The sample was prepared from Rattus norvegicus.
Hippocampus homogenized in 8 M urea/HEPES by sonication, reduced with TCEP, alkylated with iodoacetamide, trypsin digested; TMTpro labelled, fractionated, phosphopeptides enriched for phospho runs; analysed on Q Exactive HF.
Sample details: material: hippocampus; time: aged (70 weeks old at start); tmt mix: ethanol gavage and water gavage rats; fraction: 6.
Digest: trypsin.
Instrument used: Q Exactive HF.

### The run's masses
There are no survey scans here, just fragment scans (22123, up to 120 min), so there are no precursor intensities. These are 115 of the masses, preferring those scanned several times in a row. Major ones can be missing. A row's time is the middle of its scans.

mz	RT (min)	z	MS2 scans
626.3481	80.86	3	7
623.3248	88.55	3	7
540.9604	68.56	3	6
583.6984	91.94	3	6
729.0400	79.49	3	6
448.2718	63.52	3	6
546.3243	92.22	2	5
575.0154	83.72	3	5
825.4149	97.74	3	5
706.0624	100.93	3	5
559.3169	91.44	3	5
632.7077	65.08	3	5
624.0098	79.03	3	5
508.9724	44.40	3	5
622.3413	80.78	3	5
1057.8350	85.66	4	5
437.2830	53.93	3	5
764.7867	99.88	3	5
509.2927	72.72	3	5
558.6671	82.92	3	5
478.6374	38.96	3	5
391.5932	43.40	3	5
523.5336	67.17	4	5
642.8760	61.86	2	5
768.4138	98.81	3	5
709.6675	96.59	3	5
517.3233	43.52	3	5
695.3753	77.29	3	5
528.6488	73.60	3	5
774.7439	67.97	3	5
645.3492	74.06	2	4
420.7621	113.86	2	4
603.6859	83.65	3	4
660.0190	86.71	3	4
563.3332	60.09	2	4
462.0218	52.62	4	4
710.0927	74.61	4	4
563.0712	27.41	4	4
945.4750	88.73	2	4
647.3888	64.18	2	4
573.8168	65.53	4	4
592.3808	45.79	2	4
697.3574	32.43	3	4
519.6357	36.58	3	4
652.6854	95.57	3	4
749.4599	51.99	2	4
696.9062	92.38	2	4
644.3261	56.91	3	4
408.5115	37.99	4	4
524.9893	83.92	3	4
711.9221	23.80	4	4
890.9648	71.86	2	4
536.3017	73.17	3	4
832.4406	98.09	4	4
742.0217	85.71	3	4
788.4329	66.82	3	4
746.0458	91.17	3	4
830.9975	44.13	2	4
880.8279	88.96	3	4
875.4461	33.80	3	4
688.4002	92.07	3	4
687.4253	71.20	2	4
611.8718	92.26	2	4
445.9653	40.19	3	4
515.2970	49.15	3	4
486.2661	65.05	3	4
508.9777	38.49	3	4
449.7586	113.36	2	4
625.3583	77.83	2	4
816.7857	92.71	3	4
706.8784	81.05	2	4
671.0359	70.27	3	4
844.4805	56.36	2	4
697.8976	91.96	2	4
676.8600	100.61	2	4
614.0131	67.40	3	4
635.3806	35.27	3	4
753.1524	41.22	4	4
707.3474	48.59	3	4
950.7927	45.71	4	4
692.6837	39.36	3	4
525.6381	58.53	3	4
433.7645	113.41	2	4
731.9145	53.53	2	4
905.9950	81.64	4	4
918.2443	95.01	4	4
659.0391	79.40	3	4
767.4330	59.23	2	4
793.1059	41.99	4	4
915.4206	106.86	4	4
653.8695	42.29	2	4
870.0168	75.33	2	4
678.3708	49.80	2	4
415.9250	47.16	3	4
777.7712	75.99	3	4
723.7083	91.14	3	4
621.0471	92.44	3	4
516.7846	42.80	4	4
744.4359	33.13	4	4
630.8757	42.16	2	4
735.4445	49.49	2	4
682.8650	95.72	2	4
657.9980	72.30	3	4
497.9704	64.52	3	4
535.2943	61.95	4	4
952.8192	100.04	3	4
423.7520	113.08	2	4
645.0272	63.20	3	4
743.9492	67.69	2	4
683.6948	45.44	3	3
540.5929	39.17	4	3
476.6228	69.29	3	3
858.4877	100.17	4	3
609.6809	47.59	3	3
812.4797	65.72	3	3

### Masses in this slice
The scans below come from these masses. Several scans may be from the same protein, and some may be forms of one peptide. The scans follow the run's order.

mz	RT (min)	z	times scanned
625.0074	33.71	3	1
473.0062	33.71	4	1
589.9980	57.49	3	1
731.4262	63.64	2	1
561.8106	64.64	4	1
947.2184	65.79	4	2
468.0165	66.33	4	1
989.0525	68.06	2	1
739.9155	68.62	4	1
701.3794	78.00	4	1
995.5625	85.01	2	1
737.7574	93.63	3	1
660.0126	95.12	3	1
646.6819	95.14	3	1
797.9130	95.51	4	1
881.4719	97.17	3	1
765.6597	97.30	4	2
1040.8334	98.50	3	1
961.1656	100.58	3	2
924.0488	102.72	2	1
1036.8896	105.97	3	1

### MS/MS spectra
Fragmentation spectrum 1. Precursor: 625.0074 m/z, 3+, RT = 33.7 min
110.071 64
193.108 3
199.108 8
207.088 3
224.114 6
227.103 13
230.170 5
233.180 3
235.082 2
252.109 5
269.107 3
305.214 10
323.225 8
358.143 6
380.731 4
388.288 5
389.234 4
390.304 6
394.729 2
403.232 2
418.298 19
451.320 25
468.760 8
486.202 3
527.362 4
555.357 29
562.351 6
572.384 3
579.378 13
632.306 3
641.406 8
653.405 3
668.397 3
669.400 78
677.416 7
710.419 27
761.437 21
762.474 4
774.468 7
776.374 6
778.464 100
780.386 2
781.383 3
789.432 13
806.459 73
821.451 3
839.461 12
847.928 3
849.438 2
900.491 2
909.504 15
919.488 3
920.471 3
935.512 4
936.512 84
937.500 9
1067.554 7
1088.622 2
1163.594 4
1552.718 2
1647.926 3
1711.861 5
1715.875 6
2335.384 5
Best hit: [+304.2071]-IHNHMPEMQK[+304.2071]
Certainty: 99%
Source protein: OXA1L, mitochondrial inner membrane protein (Oxa1l, D3ZRH1)
Assigned peaks: 110.071 is Imm-H | 199.108 is internal PE-CO | 224.114 is internal HN-CO | 227.103 is internal PE | 252.109 is internal HN | 269.107 is internal HM | 305.214 is tag ion | 358.143 is internal MPE | 390.304 is a1 | 394.729 is b4-H2O²⁺ | 418.298 is b1 | 451.320 is y1 | 468.760 is y5²⁺ | 486.202 is internal PEMQ | 527.362 is a2 | 555.357 is b2 | 562.351 is y2-NH3 | 579.378 is y2 | 641.406 is a3 | 669.400 is b3 | 710.419 is y3 | 778.464 is a4 | 789.432 is b4-NH3 | 806.459 is b4 | 821.451 is y4-H2O | 839.461 is y4 | 909.504 is a5 | 919.488 is b5-H2O | 920.471 is b5-NH3 | 936.512 is y5 | 937.500 is b5 | 1067.554 is y6 | 1163.594 is b7

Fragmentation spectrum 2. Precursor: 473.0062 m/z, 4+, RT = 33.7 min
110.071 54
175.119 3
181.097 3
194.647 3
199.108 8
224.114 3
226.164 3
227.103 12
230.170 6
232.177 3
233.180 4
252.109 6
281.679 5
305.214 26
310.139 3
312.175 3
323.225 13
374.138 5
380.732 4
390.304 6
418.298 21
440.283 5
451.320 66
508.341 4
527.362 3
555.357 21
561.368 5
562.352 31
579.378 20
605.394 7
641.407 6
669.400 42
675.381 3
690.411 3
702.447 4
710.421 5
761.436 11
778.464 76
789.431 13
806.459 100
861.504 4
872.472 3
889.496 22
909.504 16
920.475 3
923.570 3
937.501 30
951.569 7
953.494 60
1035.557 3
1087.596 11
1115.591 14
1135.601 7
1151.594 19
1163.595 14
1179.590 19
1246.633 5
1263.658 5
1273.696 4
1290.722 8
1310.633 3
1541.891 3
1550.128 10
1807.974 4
Against scan 1, this peptide measures about 16.00 Da heavier. The peaks in common include that scan's b1, b2, b3, b4, y1, y2 and y3. Shifted by that mass: that scan's b5 to 953.494, b7 to 1179.590.
Best hit: [+304.2071]-IHNHM[+15.9949]PEMQK[+304.2071]
Certainty: 95%
Not ruled out: [+304.2071]-IHNHMPEM[+15.9949]QK[+304.2071] (confidence 5%)
The fragments leave the site open.
Source protein: OXA1L, mitochondrial inner membrane protein (Oxa1l, D3ZRH1)
Assigned peaks (best match): 110.071 is Imm-H | 199.108 is internal PE-CO | 224.114 is internal HN-CO | 226.164 is y1²⁺ | 227.103 is internal PE | 252.109 is internal HN | 281.679 is y2-NH3²⁺ | 305.214 is tag ion | 374.138 is internal M[+15.9949]PE | 390.304 is a1 | 418.298 is b1 | 451.320 is y1 | 527.362 is a2 | 555.357 is b2 | 561.368 is y2-H2O | 562.352 is y2-NH3 | 579.378 is y2 | 641.407 is a3 | 669.400 is b3 | 710.421 is y3 | 778.464 is a4 | 789.431 is b4-NH3 | 806.459 is b4 | 889.496 is b5-CH4SO | 953.494 is b5 | 1115.591 is b7-CH4SO | 1151.594 is a7 | 1179.590 is b7 | 1246.633 is b8-CH4SO | 1310.633 is b8

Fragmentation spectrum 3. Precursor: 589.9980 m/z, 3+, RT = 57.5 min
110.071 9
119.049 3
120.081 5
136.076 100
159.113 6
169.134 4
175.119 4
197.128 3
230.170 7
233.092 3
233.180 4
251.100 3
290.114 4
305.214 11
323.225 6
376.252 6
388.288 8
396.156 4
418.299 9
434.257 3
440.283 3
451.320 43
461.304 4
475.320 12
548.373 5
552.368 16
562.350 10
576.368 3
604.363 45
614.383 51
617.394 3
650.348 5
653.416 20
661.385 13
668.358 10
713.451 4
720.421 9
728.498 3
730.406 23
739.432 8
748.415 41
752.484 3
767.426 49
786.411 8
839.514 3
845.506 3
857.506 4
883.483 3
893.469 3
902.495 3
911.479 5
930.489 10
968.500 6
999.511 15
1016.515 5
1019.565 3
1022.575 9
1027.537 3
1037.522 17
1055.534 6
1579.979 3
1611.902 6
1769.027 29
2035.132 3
Best hit: [+304.2071]-LGEGSYGSVYK[+304.2071]
Certainty: 99%
Source protein: non-specific serine/threonine protein kinase (Stk4, A0A8I5Y708)
Assigned peaks: 136.076 is Imm-Y | 305.214 is tag ion | 418.299 is b1 | 451.320 is y1 | 475.320 is b2 | 576.368 is a3 | 604.363 is b3 | 614.383 is y2 | 661.385 is b4 | 713.451 is y3 | 720.421 is a5 | 730.406 is b5-H2O | 748.415 is b5 | 857.506 is y5 | 883.483 is a6 | 893.469 is b6-H2O | 911.479 is b6 | 968.500 is b7 | 1027.537 is a8 | 1037.522 is b8-H2O | 1055.534 is b8

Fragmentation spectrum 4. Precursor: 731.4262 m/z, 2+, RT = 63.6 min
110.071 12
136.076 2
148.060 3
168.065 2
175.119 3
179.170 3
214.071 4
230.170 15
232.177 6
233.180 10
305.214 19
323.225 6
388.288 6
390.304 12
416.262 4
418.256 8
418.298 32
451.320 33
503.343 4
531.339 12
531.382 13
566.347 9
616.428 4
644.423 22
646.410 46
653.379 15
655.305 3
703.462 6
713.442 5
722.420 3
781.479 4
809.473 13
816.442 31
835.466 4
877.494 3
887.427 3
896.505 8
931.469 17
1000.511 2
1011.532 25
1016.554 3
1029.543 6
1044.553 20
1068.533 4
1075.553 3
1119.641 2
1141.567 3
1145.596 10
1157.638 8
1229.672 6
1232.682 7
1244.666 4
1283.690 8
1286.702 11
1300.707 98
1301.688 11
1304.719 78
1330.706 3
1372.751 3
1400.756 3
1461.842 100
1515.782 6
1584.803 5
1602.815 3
Best hit: [+304.2071]-LLDYSDK[+304.2071]
Certainty: 99%
Source protein: Leucine rich repeat containing 40 (Lrrc40, A0A8I6GL58)
Assigned peaks: 136.076 is Imm-Y | 305.214 is tag ion | 390.304 is a1 | 418.298 is b1 | 451.320 is y1 | 531.382 is b2 | 566.347 is y2 | 646.410 is b3 | 653.379 is y3 | 722.420 is precursor-H2O²⁺ | 781.479 is a4 | 809.473 is b4 | 816.442 is y4 | 896.505 is b5 | 931.469 is y5 | 1011.532 is b6 | 1044.553 is y6 | 1461.842 is precursor

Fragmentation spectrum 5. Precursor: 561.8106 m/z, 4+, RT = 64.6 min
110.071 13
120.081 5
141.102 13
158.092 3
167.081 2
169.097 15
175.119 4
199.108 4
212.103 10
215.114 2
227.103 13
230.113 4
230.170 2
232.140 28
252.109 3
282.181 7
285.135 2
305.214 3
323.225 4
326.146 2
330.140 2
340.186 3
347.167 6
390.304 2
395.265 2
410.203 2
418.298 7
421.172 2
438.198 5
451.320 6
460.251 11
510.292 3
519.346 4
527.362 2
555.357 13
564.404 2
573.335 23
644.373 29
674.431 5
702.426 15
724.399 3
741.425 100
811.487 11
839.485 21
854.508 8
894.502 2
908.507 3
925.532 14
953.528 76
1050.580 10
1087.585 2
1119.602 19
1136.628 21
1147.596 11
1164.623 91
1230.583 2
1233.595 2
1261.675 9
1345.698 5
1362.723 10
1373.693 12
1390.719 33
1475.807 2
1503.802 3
Best hit: [+304.2071]-LHFHNPNPEIPALLDGR
Certainty: 99%
Source protein: Fatty acid synthase (Fasn, P12785)
Assigned peaks: 110.071 is Imm-H | 120.081 is Imm-F | 141.102 is internal PA-CO | 158.092 is y1-NH3 | 169.097 is internal PA | 175.119 is y1 | 199.108 is internal PE-CO | 212.103 is internal NP | 215.114 is y2-NH3 | 227.103 is internal PE | 232.140 is y2 | 252.109 is internal HN | 282.181 is internal IPA | 285.135 is internal HF | 305.214 is tag ion | 326.146 is internal NPN | 330.140 is y3-NH3 | 340.186 is internal PEI | 347.167 is y3 | 390.304 is a1 | 395.265 is internal IPAL | 418.298 is b1 | 438.198 is internal PNPE | 460.251 is y4 | 510.292 is internal PALLD | 527.362 is a2 | 555.357 is b2 | 573.335 is y5 | 644.373 is y6 | 674.431 is a3 | 702.426 is b3 | 724.399 is y7-NH3 | 741.425 is y7 | 811.487 is a4 | 839.485 is b4 | 854.508 is y8 | 925.532 is a5 | 953.528 is b5 | 1050.580 is b6 | 1136.628 is a7 | 1147.596 is b7-NH3 | 1164.623 is b7 | 1261.675 is b8 | 1362.723 is a9 | 1373.693 is b9-NH3 | 1390.719 is b9 | 1475.807 is a10 | 1503.802 is b10

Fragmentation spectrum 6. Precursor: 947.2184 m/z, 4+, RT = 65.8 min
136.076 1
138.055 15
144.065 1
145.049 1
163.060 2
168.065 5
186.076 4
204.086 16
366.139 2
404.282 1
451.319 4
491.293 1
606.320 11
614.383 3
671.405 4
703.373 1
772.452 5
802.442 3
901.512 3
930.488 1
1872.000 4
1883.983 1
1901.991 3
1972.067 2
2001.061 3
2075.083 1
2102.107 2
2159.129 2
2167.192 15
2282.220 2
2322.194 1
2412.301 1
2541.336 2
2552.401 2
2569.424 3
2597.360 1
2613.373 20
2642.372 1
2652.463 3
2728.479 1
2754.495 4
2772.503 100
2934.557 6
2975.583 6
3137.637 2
Best hit: [+304.2071]-WDPVVPLRN[+1216.4229]ESTVTGYK[+304.2071]
Certainty: 90%
Source protein: Contactin-2 (Cntn2, P22063)
Assigned peaks: 136.076 is Imm-Y | 138.055 is HexNAc fragment oxonium | 144.065 is HexNAc fragment oxonium | 168.065 is HexNAc-2H2O oxonium | 186.076 is HexNAc-H2O oxonium | 204.086 is HexNAc oxonium | 366.139 is HexHexNAc oxonium | 451.319 is y1 | 491.293 is b1 | 606.320 is b2 | 614.383 is y2 | 671.405 is y3 | 703.373 is b3 | 772.452 is y4 | 802.442 is b4 | 901.512 is b5 | 2569.424 is Y0 | 2772.503 is Y1 | 2975.583 is Y2 | 3137.637 is Y3

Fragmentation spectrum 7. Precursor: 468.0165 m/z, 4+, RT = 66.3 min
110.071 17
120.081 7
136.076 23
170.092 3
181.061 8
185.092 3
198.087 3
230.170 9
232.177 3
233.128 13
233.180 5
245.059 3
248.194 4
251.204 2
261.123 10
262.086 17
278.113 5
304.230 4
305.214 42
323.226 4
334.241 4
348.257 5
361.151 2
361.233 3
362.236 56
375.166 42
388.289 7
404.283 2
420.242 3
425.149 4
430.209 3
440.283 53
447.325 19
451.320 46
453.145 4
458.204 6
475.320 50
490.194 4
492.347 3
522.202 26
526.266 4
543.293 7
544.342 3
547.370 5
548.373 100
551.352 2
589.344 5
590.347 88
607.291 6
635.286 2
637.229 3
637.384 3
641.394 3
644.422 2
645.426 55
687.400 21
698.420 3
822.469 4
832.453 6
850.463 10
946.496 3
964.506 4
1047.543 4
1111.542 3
Best hit: [+304.2071]-GLDPYNM[+15.9949]LPPK[+304.2071]
Certainty: 99%
Source protein: Cytochrome c oxidase subunit 5B, mitochondrial (Cox5b, P12075)
Assigned peaks: 136.076 is Imm-Y | 233.128 is internal PY-CO | 261.123 is internal PY | 262.086 is internal NM[+15.9949] | 278.113 is internal YN | 305.214 is tag ion | 334.241 is a1 | 362.236 is b1 | 375.166 is internal PYN | 425.149 is internal YNM[+15.9949] | 447.325 is a2 | 451.320 is y1 | 475.320 is b2 | 490.194 is internal DPYN | 522.202 is internal PYNM[+15.9949] | 548.373 is y2 | 590.347 is b3 | 635.286 is internal PYNM[+15.9949]L | 645.426 is y3 | 687.400 is b4 | 822.469 is a5 | 832.453 is b5-H2O | 850.463 is b5 | 946.496 is b6-H2O | 964.506 is b6 | 1047.543 is b7-CH4SO | 1111.542 is b7

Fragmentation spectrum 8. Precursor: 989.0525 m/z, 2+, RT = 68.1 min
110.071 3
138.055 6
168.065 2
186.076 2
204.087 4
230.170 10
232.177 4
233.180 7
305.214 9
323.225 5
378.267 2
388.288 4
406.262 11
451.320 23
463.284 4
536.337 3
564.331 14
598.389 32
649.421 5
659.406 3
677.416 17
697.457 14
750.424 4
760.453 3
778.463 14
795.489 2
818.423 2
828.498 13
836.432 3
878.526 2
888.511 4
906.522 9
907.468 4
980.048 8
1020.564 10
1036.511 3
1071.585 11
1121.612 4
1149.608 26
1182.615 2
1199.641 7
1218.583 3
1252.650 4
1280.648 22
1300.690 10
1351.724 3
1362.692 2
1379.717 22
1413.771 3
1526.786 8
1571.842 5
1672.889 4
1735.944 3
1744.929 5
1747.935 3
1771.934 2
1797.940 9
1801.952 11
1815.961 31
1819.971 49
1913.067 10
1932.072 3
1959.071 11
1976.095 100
Best hit: [+304.2071]-TGTLTQNEMVFK[+304.2071]
Certainty: 99%
Source protein: Phospholipid-transporting ATPase (Atp9a, A0A8I6GI47)
Assigned peaks: 305.214 is tag ion | 378.267 is a1 | 406.262 is b1 | 451.320 is y1 | 463.284 is b2 | 536.337 is a3 | 564.331 is b3 | 598.389 is y2 | 649.421 is a4 | 659.406 is b4-H2O | 677.416 is b4 | 697.457 is y3 | 760.453 is b5-H2O | 778.463 is b5 | 828.498 is y4 | 878.526 is a6 | 888.511 is b6-H2O | 906.522 is b6 | 980.048 is precursor-H2O²⁺ | 1020.564 is b7 | 1071.585 is y6 | 1121.612 is a8 | 1149.608 is b8 | 1182.615 is y7-NH3 | 1199.641 is y7 | 1252.650 is a9 | 1280.648 is b9 | 1300.690 is y8 | 1351.724 is a10 | 1362.692 is b10-NH3 | 1379.717 is b10 | 1413.771 is y9 | 1526.786 is b11 | 1571.842 is y11

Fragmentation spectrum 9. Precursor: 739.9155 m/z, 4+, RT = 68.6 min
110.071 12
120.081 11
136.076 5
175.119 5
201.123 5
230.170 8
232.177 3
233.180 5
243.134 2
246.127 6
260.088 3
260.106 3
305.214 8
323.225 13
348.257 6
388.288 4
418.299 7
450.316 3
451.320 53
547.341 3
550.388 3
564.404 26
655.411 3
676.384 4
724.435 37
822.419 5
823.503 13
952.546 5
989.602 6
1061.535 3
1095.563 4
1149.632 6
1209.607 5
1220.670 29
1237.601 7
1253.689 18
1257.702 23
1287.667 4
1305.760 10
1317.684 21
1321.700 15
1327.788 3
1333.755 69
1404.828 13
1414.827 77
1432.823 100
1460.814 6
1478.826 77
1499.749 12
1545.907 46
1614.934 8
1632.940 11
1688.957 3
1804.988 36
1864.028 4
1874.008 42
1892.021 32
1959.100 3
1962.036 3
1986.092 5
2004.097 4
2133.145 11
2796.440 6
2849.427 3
Best hit: [+304.2071]-K[+304.2071]HDC[+57.0215]ALVISGDSLEVC[+57.0215]LK[+304.2071]
Certainty: 99%
Source protein: Phospholipid-transporting ATPase (Atp9a, A0A8I6GI47)
Assigned peaks: 110.071 is Imm-H | 201.123 is internal IS | 243.134 is internal LE | 260.088 is internal SGD | 260.106 is internal VC[+57.0215] | 305.214 is tag ion | 451.320 is y1 | 564.404 is y2 | 724.435 is y3 | 823.503 is y4 | 952.546 is y5 | 989.602 is b3 | 1149.632 is b4 | 1220.670 is b5 | 1305.760 is a6 | 1333.755 is b6 | 1404.828 is a7 | 1432.823 is b7 | 1478.826 is precursor²⁺ | 1545.907 is b8 | 1614.934 is b9-H2O | 1632.940 is b9 | 1804.988 is b11 | 1864.028 is a12 | 1874.008 is b12-H2O | 1892.021 is b12

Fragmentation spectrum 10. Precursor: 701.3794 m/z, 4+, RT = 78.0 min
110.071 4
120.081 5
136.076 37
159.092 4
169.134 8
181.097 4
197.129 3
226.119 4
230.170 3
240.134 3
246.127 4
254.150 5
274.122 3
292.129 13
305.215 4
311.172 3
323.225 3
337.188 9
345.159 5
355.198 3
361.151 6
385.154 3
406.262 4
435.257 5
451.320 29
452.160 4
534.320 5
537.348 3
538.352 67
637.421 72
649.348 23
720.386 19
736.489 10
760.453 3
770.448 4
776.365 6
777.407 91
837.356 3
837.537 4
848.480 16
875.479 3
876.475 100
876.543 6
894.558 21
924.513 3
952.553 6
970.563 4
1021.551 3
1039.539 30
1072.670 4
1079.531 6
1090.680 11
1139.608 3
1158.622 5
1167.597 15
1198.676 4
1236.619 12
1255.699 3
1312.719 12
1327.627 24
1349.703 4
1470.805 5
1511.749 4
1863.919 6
Best hit: [+304.2071]-TQDAGVYQC[+57.0215]LASNPVGTVVSK[+304.2071]
Certainty: 99%
Source protein: Contactin-2 (Cntn2, P22063)
Assigned peaks: 136.076 is Imm-Y | 169.134 is internal PV-CO | 197.129 is internal PV | 246.127 is internal C[+57.0215]L-CO | 254.150 is internal PVG | 274.122 is internal C[+57.0215]L | 292.129 is internal YQ | 305.215 is tag ion | 311.172 is internal NPV | 345.159 is internal C[+57.0215]LA | 355.198 is internal PVGT | 406.262 is b1 | 451.320 is y1 | 452.160 is internal YQC[+57.0215] | 534.320 is b2 | 538.352 is y2 | 637.421 is y3 | 649.348 is b3 | 720.386 is b4 | 736.489 is y4 | 777.407 is b5 | 837.537 is y5 | 848.480 is a6 | 876.475 is b6 | 876.543 is y6-H2O | 894.558 is y6 | 1039.539 is b7 | 1072.670 is y8-H2O | 1090.680 is y8 | 1139.608 is a8 | 1167.597 is b8 | 1327.627 is b9 | 1511.749 is b11

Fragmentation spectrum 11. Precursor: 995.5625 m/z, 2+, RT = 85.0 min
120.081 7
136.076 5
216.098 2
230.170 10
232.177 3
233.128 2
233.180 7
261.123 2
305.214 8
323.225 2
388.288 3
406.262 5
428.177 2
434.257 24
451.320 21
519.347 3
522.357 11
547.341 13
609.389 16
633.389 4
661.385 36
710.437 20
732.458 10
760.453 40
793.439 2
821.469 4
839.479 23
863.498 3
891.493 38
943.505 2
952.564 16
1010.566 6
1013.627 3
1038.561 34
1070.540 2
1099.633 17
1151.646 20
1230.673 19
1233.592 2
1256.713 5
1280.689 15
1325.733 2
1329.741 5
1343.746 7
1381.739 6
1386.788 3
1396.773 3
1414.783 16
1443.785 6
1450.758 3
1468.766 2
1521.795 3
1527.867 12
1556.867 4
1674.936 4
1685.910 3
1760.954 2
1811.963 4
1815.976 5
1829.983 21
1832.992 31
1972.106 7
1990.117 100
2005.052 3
Best hit: [+304.2071]-ELNVMFIETSAK[+304.2071]
Certainty: 99%
Source protein: Ras-related protein Rab-6A (Rab6a, Q9WVB1)
Assigned peaks: 120.081 is Imm-F | 305.214 is tag ion | 406.262 is a1 | 434.257 is b1 | 451.320 is y1 | 519.347 is a2 | 522.357 is y2 | 547.341 is b2 | 609.389 is y3 | 633.389 is a3 | 661.385 is b3 | 710.437 is y4 | 732.458 is a4 | 760.453 is b4 | 821.469 is y5-H2O | 839.479 is y5 | 863.498 is a5 | 891.493 is b5 | 952.564 is y6 | 1010.566 is a6 | 1038.561 is b6 | 1099.633 is y7 | 1151.646 is b7 | 1230.673 is y8 | 1280.689 is b8 | 1329.741 is y9 | 1381.739 is b9 | 1443.785 is y10 | 1450.758 is b10-H2O | 1468.766 is b10 | 1521.795 is b11-H2O | 1556.867 is y11 | 1990.117 is precursor

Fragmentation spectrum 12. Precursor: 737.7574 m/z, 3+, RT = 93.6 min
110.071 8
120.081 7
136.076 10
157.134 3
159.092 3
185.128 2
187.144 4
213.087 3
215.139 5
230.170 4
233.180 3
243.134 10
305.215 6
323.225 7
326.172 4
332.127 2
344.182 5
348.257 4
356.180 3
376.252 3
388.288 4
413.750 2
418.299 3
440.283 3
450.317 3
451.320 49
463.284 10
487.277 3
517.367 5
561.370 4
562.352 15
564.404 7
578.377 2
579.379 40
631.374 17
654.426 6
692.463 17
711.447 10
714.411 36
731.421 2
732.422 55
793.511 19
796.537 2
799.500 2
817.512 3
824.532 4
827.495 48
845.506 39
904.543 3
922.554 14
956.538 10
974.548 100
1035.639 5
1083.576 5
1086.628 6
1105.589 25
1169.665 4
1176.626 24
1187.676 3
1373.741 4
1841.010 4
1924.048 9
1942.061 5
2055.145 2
Best hit: [+304.2071]-ASPATIEMAIETLQK[+304.2071]
Certainty: 99%
Source protein: Transcription factor RFX3 (Rfx3, A0A8I6AF97)
Assigned peaks: 157.134 is internal AI-CO | 185.128 is internal AI | 187.144 is internal TI-CO | 215.139 is internal TI | 243.134 is internal IE | 305.215 is tag ion | 326.172 is internal TIE-H2O | 332.127 is internal EMA | 344.182 is internal TIE | 348.257 is a1 | 376.252 is b1 | 451.320 is y1 | 463.284 is b2 | 561.370 is y2-H2O | 562.352 is y2-NH3 | 579.379 is y2 | 631.374 is b4 | 692.463 is y3 | 714.411 is b5-H2O | 731.421 is y10-H2O²⁺ | 732.422 is b5 | 793.511 is y4 | 817.512 is a6 | 827.495 is b6-H2O | 845.506 is b6 | 904.543 is y5-H2O | 922.554 is y5 | 956.538 is b7-H2O | 974.548 is b7 | 1035.639 is y6 | 1105.589 is b8 | 1176.626 is b9

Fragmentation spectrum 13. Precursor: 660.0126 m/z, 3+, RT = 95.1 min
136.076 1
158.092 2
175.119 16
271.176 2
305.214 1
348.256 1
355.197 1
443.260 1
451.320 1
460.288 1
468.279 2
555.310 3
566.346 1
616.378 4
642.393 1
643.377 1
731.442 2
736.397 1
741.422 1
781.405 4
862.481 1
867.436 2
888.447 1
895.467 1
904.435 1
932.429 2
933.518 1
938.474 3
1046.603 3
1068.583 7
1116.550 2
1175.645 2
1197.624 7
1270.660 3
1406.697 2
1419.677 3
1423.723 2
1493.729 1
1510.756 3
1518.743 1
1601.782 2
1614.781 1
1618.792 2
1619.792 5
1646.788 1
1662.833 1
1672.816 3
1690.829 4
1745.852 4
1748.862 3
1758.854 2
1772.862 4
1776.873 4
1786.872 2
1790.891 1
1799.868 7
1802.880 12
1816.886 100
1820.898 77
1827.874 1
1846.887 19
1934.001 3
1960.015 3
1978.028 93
Best hit: [+304.2071]-YSPEEIAMATVTALR with a sodium ion in place of a proton (+21.982 Da); the site is not settled
Certainty: 90%
Source protein: Fructose-bisphosphate aldolase C (Aldoc, P09117)
Assigned peaks: 136.076 is Imm-Y | 158.092 is y1-NH3 | 175.119 is y1 | 271.176 is y2-NH3 | 305.214 is tag ion | 443.260 is y4-NH3 | 460.288 is y4 | 468.279 is b1 | 555.310 is b2 | 642.393 is y6-H2O | 643.377 is y6-NH3 | 731.442 is y7 | 781.405 is b4 | 862.481 is y8 | 904.435 is a5 | 932.429 is b5 | 933.518 is y9 | 1046.603 is y10 | 1116.550 is b7 | 1197.624 is y11 | 1406.697 is y13-NH3 | 1419.677 is b10 | 1423.723 is y13 | 1493.729 is y14-NH3 | 1510.756 is y14 | 1518.743 is b11 | 1601.782 is b12-H2O | 1619.792 is b12 | 1662.833 is a13 | 1672.816 is b13-H2O | 1690.829 is b13 | 1978.028 is precursor

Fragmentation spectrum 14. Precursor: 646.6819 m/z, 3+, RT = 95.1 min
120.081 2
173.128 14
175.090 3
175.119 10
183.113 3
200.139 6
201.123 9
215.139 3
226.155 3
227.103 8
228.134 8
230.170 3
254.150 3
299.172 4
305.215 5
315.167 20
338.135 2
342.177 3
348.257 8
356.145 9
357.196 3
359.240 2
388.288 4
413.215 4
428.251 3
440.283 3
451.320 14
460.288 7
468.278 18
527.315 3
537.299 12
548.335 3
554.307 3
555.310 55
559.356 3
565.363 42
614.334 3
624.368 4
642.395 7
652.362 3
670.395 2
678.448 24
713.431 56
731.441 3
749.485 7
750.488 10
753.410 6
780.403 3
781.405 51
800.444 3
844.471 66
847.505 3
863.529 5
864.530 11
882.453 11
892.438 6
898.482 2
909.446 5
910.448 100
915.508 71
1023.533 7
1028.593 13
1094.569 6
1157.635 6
Against scan 13, this peptide measures about 39.99 Da lighter. The peaks in common include that scan's b1, b2, b4, y1 and y4. Shifted by that mass: that scan's y11 to 1157.635.
Best hit: [+304.2071]-YSPEEIAMAT[-18.0106]VTALR
Certainty: 90%
Source protein: Fructose-bisphosphate aldolase C (Aldoc, P09117)
Assigned peaks: 173.128 is internal VT-CO | 175.119 is y1 | 183.113 is internal T[-18.0106]V | 201.123 is internal VT | 227.103 is internal PE | 254.150 is internal AT[-18.0106]V | 305.215 is tag ion | 338.135 is internal PEE-H2O | 356.145 is internal PEE | 359.240 is y3 | 440.283 is a1 | 460.288 is y4 | 468.278 is b1 | 527.315 is a2 | 537.299 is b2-H2O | 555.310 is b2 | 559.356 is y5 | 624.368 is a3 | 642.395 is y6 | 652.362 is b3 | 713.431 is y7 | 753.410 is a4 | 781.405 is b4 | 844.471 is y8 | 882.453 is a5 | 892.438 is b5-H2O | 898.482 is y9-NH3 | 910.448 is b5 | 915.508 is y9 | 1023.533 is b6 | 1028.593 is y10 | 1094.569 is b7 | 1157.635 is y11

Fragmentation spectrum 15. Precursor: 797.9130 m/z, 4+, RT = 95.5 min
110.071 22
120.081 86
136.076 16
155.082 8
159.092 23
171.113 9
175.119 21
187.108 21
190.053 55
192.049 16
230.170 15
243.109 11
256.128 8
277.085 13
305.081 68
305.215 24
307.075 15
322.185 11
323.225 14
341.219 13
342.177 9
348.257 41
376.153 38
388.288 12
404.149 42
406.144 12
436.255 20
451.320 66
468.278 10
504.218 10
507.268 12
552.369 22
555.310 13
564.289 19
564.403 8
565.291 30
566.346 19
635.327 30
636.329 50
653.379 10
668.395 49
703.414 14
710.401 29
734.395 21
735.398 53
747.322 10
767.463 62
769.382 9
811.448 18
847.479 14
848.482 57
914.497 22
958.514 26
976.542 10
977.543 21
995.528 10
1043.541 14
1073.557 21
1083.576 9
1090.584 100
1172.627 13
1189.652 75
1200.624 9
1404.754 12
Best hit: [+304.2071]-YSLVM[+15.9949]EADSGTFLPTGLQFTGSDK[+304.2071]
Certainty: 99%
Source protein: Carboxypeptidase Q (Cpq, Q6IRK9)
Assigned peaks: 120.081 is Imm-F | 136.076 is Imm-Y | 256.128 is internal PTG | 305.215 is tag ion | 376.153 is internal VM[+15.9949]E | 451.320 is y1 | 468.278 is b1 | 555.310 is b2 | 566.346 is y2 | 653.379 is y3 | 668.395 is b3 | 710.401 is y4 | 767.463 is b4 | 811.448 is y5 | 914.497 is b5 | 958.514 is y6 | 1043.541 is b6 | 1073.557 is y18²⁺

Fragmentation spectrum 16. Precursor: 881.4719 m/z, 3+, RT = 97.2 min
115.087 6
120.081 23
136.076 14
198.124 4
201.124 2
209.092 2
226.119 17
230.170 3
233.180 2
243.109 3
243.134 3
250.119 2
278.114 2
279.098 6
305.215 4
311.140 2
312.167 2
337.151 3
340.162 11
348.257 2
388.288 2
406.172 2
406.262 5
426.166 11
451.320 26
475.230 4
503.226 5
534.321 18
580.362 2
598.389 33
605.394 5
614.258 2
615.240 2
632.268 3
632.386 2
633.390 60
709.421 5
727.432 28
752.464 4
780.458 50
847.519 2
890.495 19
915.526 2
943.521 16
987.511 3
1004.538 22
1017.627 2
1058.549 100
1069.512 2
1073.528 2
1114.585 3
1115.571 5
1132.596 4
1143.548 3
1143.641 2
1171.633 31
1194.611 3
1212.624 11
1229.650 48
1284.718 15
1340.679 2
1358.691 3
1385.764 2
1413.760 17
Best hit: [+304.2071]-TQVFYDILEPQNYEFK[+304.2071]
Certainty: 99%
Source protein: Family with sequence similarity 151, member B (Fam151b, A0ABZ3NNM5)
Assigned peaks: 120.081 is Imm-F | 136.076 is Imm-Y | 198.124 is internal PQ-CO | 226.119 is internal PQ | 243.109 is internal QN | 243.134 is internal LE | 250.119 is internal NY-CO | 278.114 is internal NY | 279.098 is internal YD | 305.215 is tag ion | 311.140 is internal FY | 340.162 is internal PQN | 406.172 is internal QNY | 406.262 is b1 | 426.166 is internal FYD | 451.320 is y1 | 503.226 is internal PQNY | 534.321 is b2 | 598.389 is y2 | 605.394 is a3 | 632.268 is internal PQNYE | 633.390 is b3 | 709.421 is y3-H2O | 727.432 is y3 | 752.464 is a4 | 780.458 is b4 | 890.495 is y4 | 915.526 is a5 | 943.521 is b5 | 987.511 is y5-NH3 | 1004.538 is y5 | 1058.549 is b6 | 1114.585 is y6-H2O | 1115.571 is y6-NH3 | 1132.596 is y6 | 1143.641 is a7 | 1171.633 is b7 | 1212.624 is y7-NH3 | 1229.650 is y7 | 1284.718 is b8 | 1340.679 is y8-H2O | 1358.691 is y8 | 1385.764 is a9 | 1413.760 is b9

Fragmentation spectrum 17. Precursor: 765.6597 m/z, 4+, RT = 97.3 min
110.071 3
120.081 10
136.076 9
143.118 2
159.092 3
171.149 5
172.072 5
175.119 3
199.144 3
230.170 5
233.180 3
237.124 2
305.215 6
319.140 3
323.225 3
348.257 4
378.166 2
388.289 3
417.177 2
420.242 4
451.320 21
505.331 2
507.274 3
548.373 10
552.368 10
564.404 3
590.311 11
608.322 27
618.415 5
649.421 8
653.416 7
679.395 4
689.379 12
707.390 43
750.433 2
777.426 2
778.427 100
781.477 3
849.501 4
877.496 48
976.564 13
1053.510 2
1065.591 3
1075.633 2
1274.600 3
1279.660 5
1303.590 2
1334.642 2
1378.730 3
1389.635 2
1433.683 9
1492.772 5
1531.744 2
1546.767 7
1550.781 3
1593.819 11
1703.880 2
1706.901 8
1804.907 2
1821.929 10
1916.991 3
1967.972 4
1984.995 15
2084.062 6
Best hit: none found

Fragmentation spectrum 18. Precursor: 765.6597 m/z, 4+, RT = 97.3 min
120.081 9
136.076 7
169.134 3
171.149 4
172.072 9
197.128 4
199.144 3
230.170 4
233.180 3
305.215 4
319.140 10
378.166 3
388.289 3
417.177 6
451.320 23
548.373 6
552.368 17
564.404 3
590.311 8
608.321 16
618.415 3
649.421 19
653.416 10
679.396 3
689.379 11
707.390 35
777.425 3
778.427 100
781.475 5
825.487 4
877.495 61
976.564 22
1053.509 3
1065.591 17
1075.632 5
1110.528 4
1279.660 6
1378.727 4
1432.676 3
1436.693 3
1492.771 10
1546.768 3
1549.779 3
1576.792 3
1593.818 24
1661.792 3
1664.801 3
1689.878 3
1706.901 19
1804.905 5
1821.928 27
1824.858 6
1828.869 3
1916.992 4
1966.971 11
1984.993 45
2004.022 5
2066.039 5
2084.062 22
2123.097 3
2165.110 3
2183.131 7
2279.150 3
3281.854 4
Best hit: no reliable match

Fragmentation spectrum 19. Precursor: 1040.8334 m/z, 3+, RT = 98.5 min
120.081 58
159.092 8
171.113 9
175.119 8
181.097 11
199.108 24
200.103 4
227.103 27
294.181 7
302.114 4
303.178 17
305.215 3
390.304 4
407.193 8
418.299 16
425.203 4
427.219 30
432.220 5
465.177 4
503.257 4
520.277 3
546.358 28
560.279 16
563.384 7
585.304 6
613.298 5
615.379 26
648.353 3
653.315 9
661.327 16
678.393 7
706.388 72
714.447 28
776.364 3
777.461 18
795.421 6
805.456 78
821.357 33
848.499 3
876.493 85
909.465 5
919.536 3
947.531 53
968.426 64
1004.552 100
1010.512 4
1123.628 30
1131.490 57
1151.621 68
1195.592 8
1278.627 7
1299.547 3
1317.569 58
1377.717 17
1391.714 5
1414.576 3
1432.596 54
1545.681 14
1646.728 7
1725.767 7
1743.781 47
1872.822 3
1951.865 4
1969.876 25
Best hit: [+304.2071]-LQC[+57.0215]VAAGFPEPTIDWYFC[+57.0215]TGAEQR
Certainty: 99%
Source protein: Mast/stem cell growth factor receptor (Kit, Q63116)
Assigned peaks: 120.081 is Imm-F | 159.092 is Imm-W | 171.113 is internal VA | 175.119 is y1 | 181.097 is internal PT-H2O | 199.108 is internal PT | 200.103 is internal AAG | 227.103 is internal PE | 302.114 is internal DW | 303.178 is y2 | 305.215 is tag ion | 390.304 is a1 | 418.299 is b1 | 425.203 is internal PEPT | 427.219 is internal PTID | 432.220 is y3 | 465.177 is internal DWY | 503.257 is y4 | 546.358 is b2 | 560.279 is y5 | 613.298 is internal PTIDW | 653.315 is internal PEPTID | 661.327 is y6 | 678.393 is a3 | 706.388 is b3 | 776.364 is internal PTIDWY | 777.461 is a4 | 805.456 is b4 | 821.357 is y7 | 848.499 is a5 | 876.493 is b5 | 919.536 is a6 | 947.531 is b6 | 968.426 is y8 | 1004.552 is b7 | 1123.628 is a8 | 1131.490 is y9 | 1151.621 is b8 | 1299.547 is y10-H2O | 1317.569 is y10 | 1377.717 is b10 | 1414.576 is y11-H2O | 1432.596 is y11 | 1545.681 is y12 | 1646.728 is y13 | 1725.767 is y14-H2O | 1743.781 is y14 | 1872.822 is y15 | 1951.865 is y16-H2O | 1969.876 is y16

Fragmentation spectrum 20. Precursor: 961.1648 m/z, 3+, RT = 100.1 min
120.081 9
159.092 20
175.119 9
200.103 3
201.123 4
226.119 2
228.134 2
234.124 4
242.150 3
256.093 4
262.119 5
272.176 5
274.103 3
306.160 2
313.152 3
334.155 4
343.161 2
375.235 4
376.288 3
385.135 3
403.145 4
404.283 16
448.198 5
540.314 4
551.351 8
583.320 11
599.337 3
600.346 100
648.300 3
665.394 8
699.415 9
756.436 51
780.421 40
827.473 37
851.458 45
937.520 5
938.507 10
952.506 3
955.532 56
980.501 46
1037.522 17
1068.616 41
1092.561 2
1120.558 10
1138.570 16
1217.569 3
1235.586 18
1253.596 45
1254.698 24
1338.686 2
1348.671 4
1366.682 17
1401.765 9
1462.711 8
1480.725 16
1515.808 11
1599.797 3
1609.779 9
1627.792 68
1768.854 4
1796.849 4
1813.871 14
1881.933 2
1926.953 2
Best hit: [+304.2071]-VFNDAEGTDINFWIQAGVPGASLR
Certainty: 99%
Source protein: Carboxypeptidase Q (Cpq, Q6IRK9)
Assigned peaks: 120.081 is Imm-F | 159.092 is Imm-W | 175.119 is y1 | 200.103 is internal QA | 201.123 is internal SL | 226.119 is internal PGA | 228.134 is internal IN | 234.124 is internal FN-CO | 242.150 is internal IQ | 256.093 is internal GTD-H2O | 262.119 is internal FN | 274.103 is internal GTD | 306.160 is internal FW-CO | 313.152 is internal PGAS | 334.155 is internal FW | 343.161 is internal DIN | 375.235 is y3 | 376.288 is a1 | 403.145 is internal EGTD | 404.283 is b1 | 448.198 is internal NFW | 551.351 is b2 | 583.320 is y6-NH3 | 600.346 is y6 | 665.394 is b3 | 699.415 is y7 | 756.436 is y8 | 780.421 is b4 | 827.473 is y9 | 851.458 is b5 | 937.520 is y10-H2O | 938.507 is y10-NH3 | 952.506 is a6 | 955.532 is y10 | 980.501 is b6 | 1037.522 is b7 | 1068.616 is y11 | 1120.558 is b8-H2O | 1138.570 is b8 | 1235.586 is b9-H2O | 1253.596 is b9 | 1254.698 is y12 | 1338.686 is a10 | 1348.671 is b10-H2O | 1366.682 is b10 | 1401.765 is y13 | 1462.711 is b11-H2O | 1480.725 is b11 | 1515.808 is y14 | 1599.797 is a12 | 1609.779 is b12-H2O | 1627.792 is b12 | 1796.849 is b13-NH3 | 1813.871 is b13 | 1926.953 is b14

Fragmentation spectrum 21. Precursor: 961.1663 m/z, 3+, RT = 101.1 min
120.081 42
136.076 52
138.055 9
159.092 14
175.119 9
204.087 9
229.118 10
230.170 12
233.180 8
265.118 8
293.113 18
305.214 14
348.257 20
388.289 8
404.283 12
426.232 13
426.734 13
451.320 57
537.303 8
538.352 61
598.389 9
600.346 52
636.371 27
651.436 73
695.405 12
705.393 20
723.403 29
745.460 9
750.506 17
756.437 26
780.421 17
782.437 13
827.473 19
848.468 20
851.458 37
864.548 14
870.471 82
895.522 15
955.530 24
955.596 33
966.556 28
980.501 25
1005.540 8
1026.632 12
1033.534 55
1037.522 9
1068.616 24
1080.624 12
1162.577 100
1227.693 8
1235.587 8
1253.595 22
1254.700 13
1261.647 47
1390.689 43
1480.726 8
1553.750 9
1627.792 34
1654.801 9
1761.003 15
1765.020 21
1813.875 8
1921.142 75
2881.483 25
Same precursor as scan 20. Recurring here: that scan's b13, y1, y6, y8, y9, y10, y11 and y12.
Best hit: [+304.2071]-VFNDAEGTDINFWIQAGVPGASLR
Certainty: 99%
Source protein: Carboxypeptidase Q (Cpq, Q6IRK9)
Assigned peaks: 120.081 is Imm-F | 159.092 is Imm-W | 175.119 is y1 | 305.214 is tag ion | 404.283 is b1 | 426.232 is internal PGASL | 600.346 is y6 | 756.437 is y8 | 780.421 is b4 | 827.473 is y9 | 851.458 is b5 | 955.530 is y10 | 980.501 is b6 | 1037.522 is b7 | 1068.616 is y11 | 1235.587 is b9-H2O | 1253.595 is b9 | 1254.700 is y12 | 1480.726 is b11 | 1627.792 is b12 | 1813.875 is b13 | 2881.483 is precursor

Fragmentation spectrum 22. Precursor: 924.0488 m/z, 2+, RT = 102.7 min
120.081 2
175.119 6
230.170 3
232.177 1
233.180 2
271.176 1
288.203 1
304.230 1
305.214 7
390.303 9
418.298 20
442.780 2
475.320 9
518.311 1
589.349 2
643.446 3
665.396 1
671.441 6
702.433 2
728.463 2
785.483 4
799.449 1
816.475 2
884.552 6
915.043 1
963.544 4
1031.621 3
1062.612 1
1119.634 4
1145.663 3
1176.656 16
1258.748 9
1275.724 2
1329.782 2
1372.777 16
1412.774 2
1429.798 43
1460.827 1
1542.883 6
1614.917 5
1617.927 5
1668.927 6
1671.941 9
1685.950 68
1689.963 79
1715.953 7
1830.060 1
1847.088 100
Best hit: [+304.2071]-LGPVGGVFNLAMVLR
Certainty: 99%
Source protein: Fatty acid synthase (Fasn, P12785)
Assigned peaks: 120.081 is Imm-F | 175.119 is y1 | 271.176 is y2-NH3 | 288.203 is y2 | 305.214 is tag ion | 390.303 is a1 | 418.298 is b1 | 475.320 is b2 | 518.311 is y4 | 589.349 is y5 | 643.446 is a4 | 671.441 is b4 | 702.433 is y6 | 728.463 is b5 | 785.483 is b6 | 799.449 is y7-NH3 | 816.475 is y7 | 884.552 is b7 | 915.043 is precursor-H2O²⁺ | 963.544 is y8 | 1031.621 is b8 | 1062.612 is y9 | 1119.634 is y10 | 1145.663 is b9 | 1176.656 is y11 | 1258.748 is b10 | 1275.724 is y12 | 1329.782 is b11 | 1372.777 is y13 | 1412.774 is y14-NH3 | 1429.798 is y14 | 1460.827 is b12 | 1847.088 is precursor

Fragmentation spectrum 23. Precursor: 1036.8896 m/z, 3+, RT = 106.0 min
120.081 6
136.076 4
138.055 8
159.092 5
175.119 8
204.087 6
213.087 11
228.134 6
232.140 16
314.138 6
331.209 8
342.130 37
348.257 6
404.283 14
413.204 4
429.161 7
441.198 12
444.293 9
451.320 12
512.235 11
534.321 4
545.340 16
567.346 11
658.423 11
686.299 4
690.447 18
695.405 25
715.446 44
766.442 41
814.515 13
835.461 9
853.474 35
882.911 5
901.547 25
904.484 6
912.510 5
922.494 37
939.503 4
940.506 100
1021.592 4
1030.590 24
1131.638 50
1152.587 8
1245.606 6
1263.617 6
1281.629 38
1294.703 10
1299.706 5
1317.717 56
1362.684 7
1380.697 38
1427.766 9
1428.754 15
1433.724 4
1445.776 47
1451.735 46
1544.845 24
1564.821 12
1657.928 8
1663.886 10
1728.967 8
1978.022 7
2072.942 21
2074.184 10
Best hit: [+304.2071]-VYQASSPDEVALVQWTESVGLTLVGR
Certainty: 99%
Source protein: Phospholipid-transporting ATPase (Atp9a, A0A8I6GI47)
Assigned peaks: 136.076 is Imm-Y | 159.092 is Imm-W | 175.119 is y1 | 213.087 is internal PD | 228.134 is internal VQ | 232.140 is y2 | 331.209 is y3 | 342.130 is internal PDE | 404.283 is b1 | 429.161 is internal SPDE | 441.198 is internal PDEV | 444.293 is y4 | 512.235 is internal PDEVA | 545.340 is y5 | 567.346 is b2 | 658.423 is y6 | 695.405 is b3 | 715.446 is y7 | 766.442 is b4 | 814.515 is y8 | 835.461 is b5-H2O | 853.474 is b5 | 901.547 is y9 | 912.510 is a6 | 922.494 is b6-H2O | 940.506 is b6 | 1030.590 is y10 | 1131.638 is y11 | 1152.587 is b8 | 1263.617 is b9-H2O | 1281.629 is b9 | 1299.706 is y12-H2O | 1317.717 is y12 | 1362.684 is b10-H2O | 1380.697 is b10 | 1427.766 is y13-H2O | 1428.754 is y13-NH3 | 1433.724 is b11-H2O | 1445.776 is y13 | 1451.735 is b11 | 1544.845 is y14 | 1564.821 is b12 | 1657.928 is y15 | 1663.886 is b13 | 1728.967 is y16 | 1978.022 is b15

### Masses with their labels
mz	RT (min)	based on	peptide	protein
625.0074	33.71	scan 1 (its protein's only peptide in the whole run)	[+304.2071]-IHNHMPEMQK[+304.2071]	Oxa1l (rests on one peptide)
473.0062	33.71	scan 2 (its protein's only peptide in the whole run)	[+304.2071]-IHNHM[+15.9949]PEMQK[+304.2071] (site uncertain)	Oxa1l (rests on one peptide)
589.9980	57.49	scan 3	[+304.2071]-LGEGSYGSVYK[+304.2071]	Stk4
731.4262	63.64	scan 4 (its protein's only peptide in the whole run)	[+304.2071]-LLDYSDK[+304.2071]	Lrrc40 (rests on one peptide)
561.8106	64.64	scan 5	[+304.2071]-LHFHNPNPEIPALLDGR	Fasn
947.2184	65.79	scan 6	[+304.2071]-WDPVVPLRN[+1216.4229]ESTVTGYK[+304.2071]	Cntn2
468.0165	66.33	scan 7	[+304.2071]-GLDPYNM[+15.9949]LPPK[+304.2071]	Cox5b
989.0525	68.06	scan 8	[+304.2071]-TGTLTQNEMVFK[+304.2071]	Atp9a
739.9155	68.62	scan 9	[+304.2071]-K[+304.2071]HDC[+57.0215]ALVISGDSLEVC[+57.0215]LK[+304.2071]	Atp9a
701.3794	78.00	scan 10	[+304.2071]-TQDAGVYQC[+57.0215]LASNPVGTVVSK[+304.2071]	Cntn2
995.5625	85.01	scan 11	[+304.2071]-ELNVMFIETSAK[+304.2071]	Rab6a
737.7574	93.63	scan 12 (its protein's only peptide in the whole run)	[+304.2071]-ASPATIEMAIETLQK[+304.2071]	Rfx3 (rests on one peptide)
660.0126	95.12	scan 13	[+304.2071]-YSPEEIAMATVTALR and a sodium ion in place of a proton (+21.982 Da), position not fixed by the fragments	Aldoc
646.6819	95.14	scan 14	[+304.2071]-YSPEEIAMAT[-18.0106]VTALR	Aldoc
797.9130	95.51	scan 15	[+304.2071]-YSLVM[+15.9949]EADSGTFLPTGLQFTGSDK[+304.2071]	Cpq
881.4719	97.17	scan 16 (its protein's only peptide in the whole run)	[+304.2071]-TQVFYDILEPQNYEFK[+304.2071]	Fam151b (rests on one peptide)
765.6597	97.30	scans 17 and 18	unknown	-
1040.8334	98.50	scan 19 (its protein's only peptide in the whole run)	[+304.2071]-LQC[+57.0215]VAAGFPEPTIDWYFC[+57.0215]TGAEQR	Kit (rests on one peptide)
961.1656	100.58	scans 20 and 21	[+304.2071]-VFNDAEGTDINFWIQAGVPGASLR	Cpq
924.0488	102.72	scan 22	[+304.2071]-LGPVGGVFNLAMVLR	Fasn
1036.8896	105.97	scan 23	[+304.2071]-VYQASSPDEVALVQWTESVGLTLVGR	Atp9a

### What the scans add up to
- Scans 5 and 22: 2 peptides of Fatty acid synthase (Fasn, P12785). These scans cover residues 357-373 and 1956-1970 of its 2505 residues.
- Scans 6 and 10: 2 peptides of Contactin-2 (Cntn2, P22063). These scans cover residues 105-125 and 934-950 of its 1040 residues.
- Scans 8, 9 and 23: 3 peptides of Phospholipid-transporting ATPase (Atp9a, A0A8I6GI47). These scans cover residues 451-462, 552-577 and 780-797 of its 1105 residues.
- Scans 15, 20 and 21: 2 peptides of Carboxypeptidase Q (Cpq, Q6IRK9). These scans cover residues 357-380 and 400-423 of its 472 residues.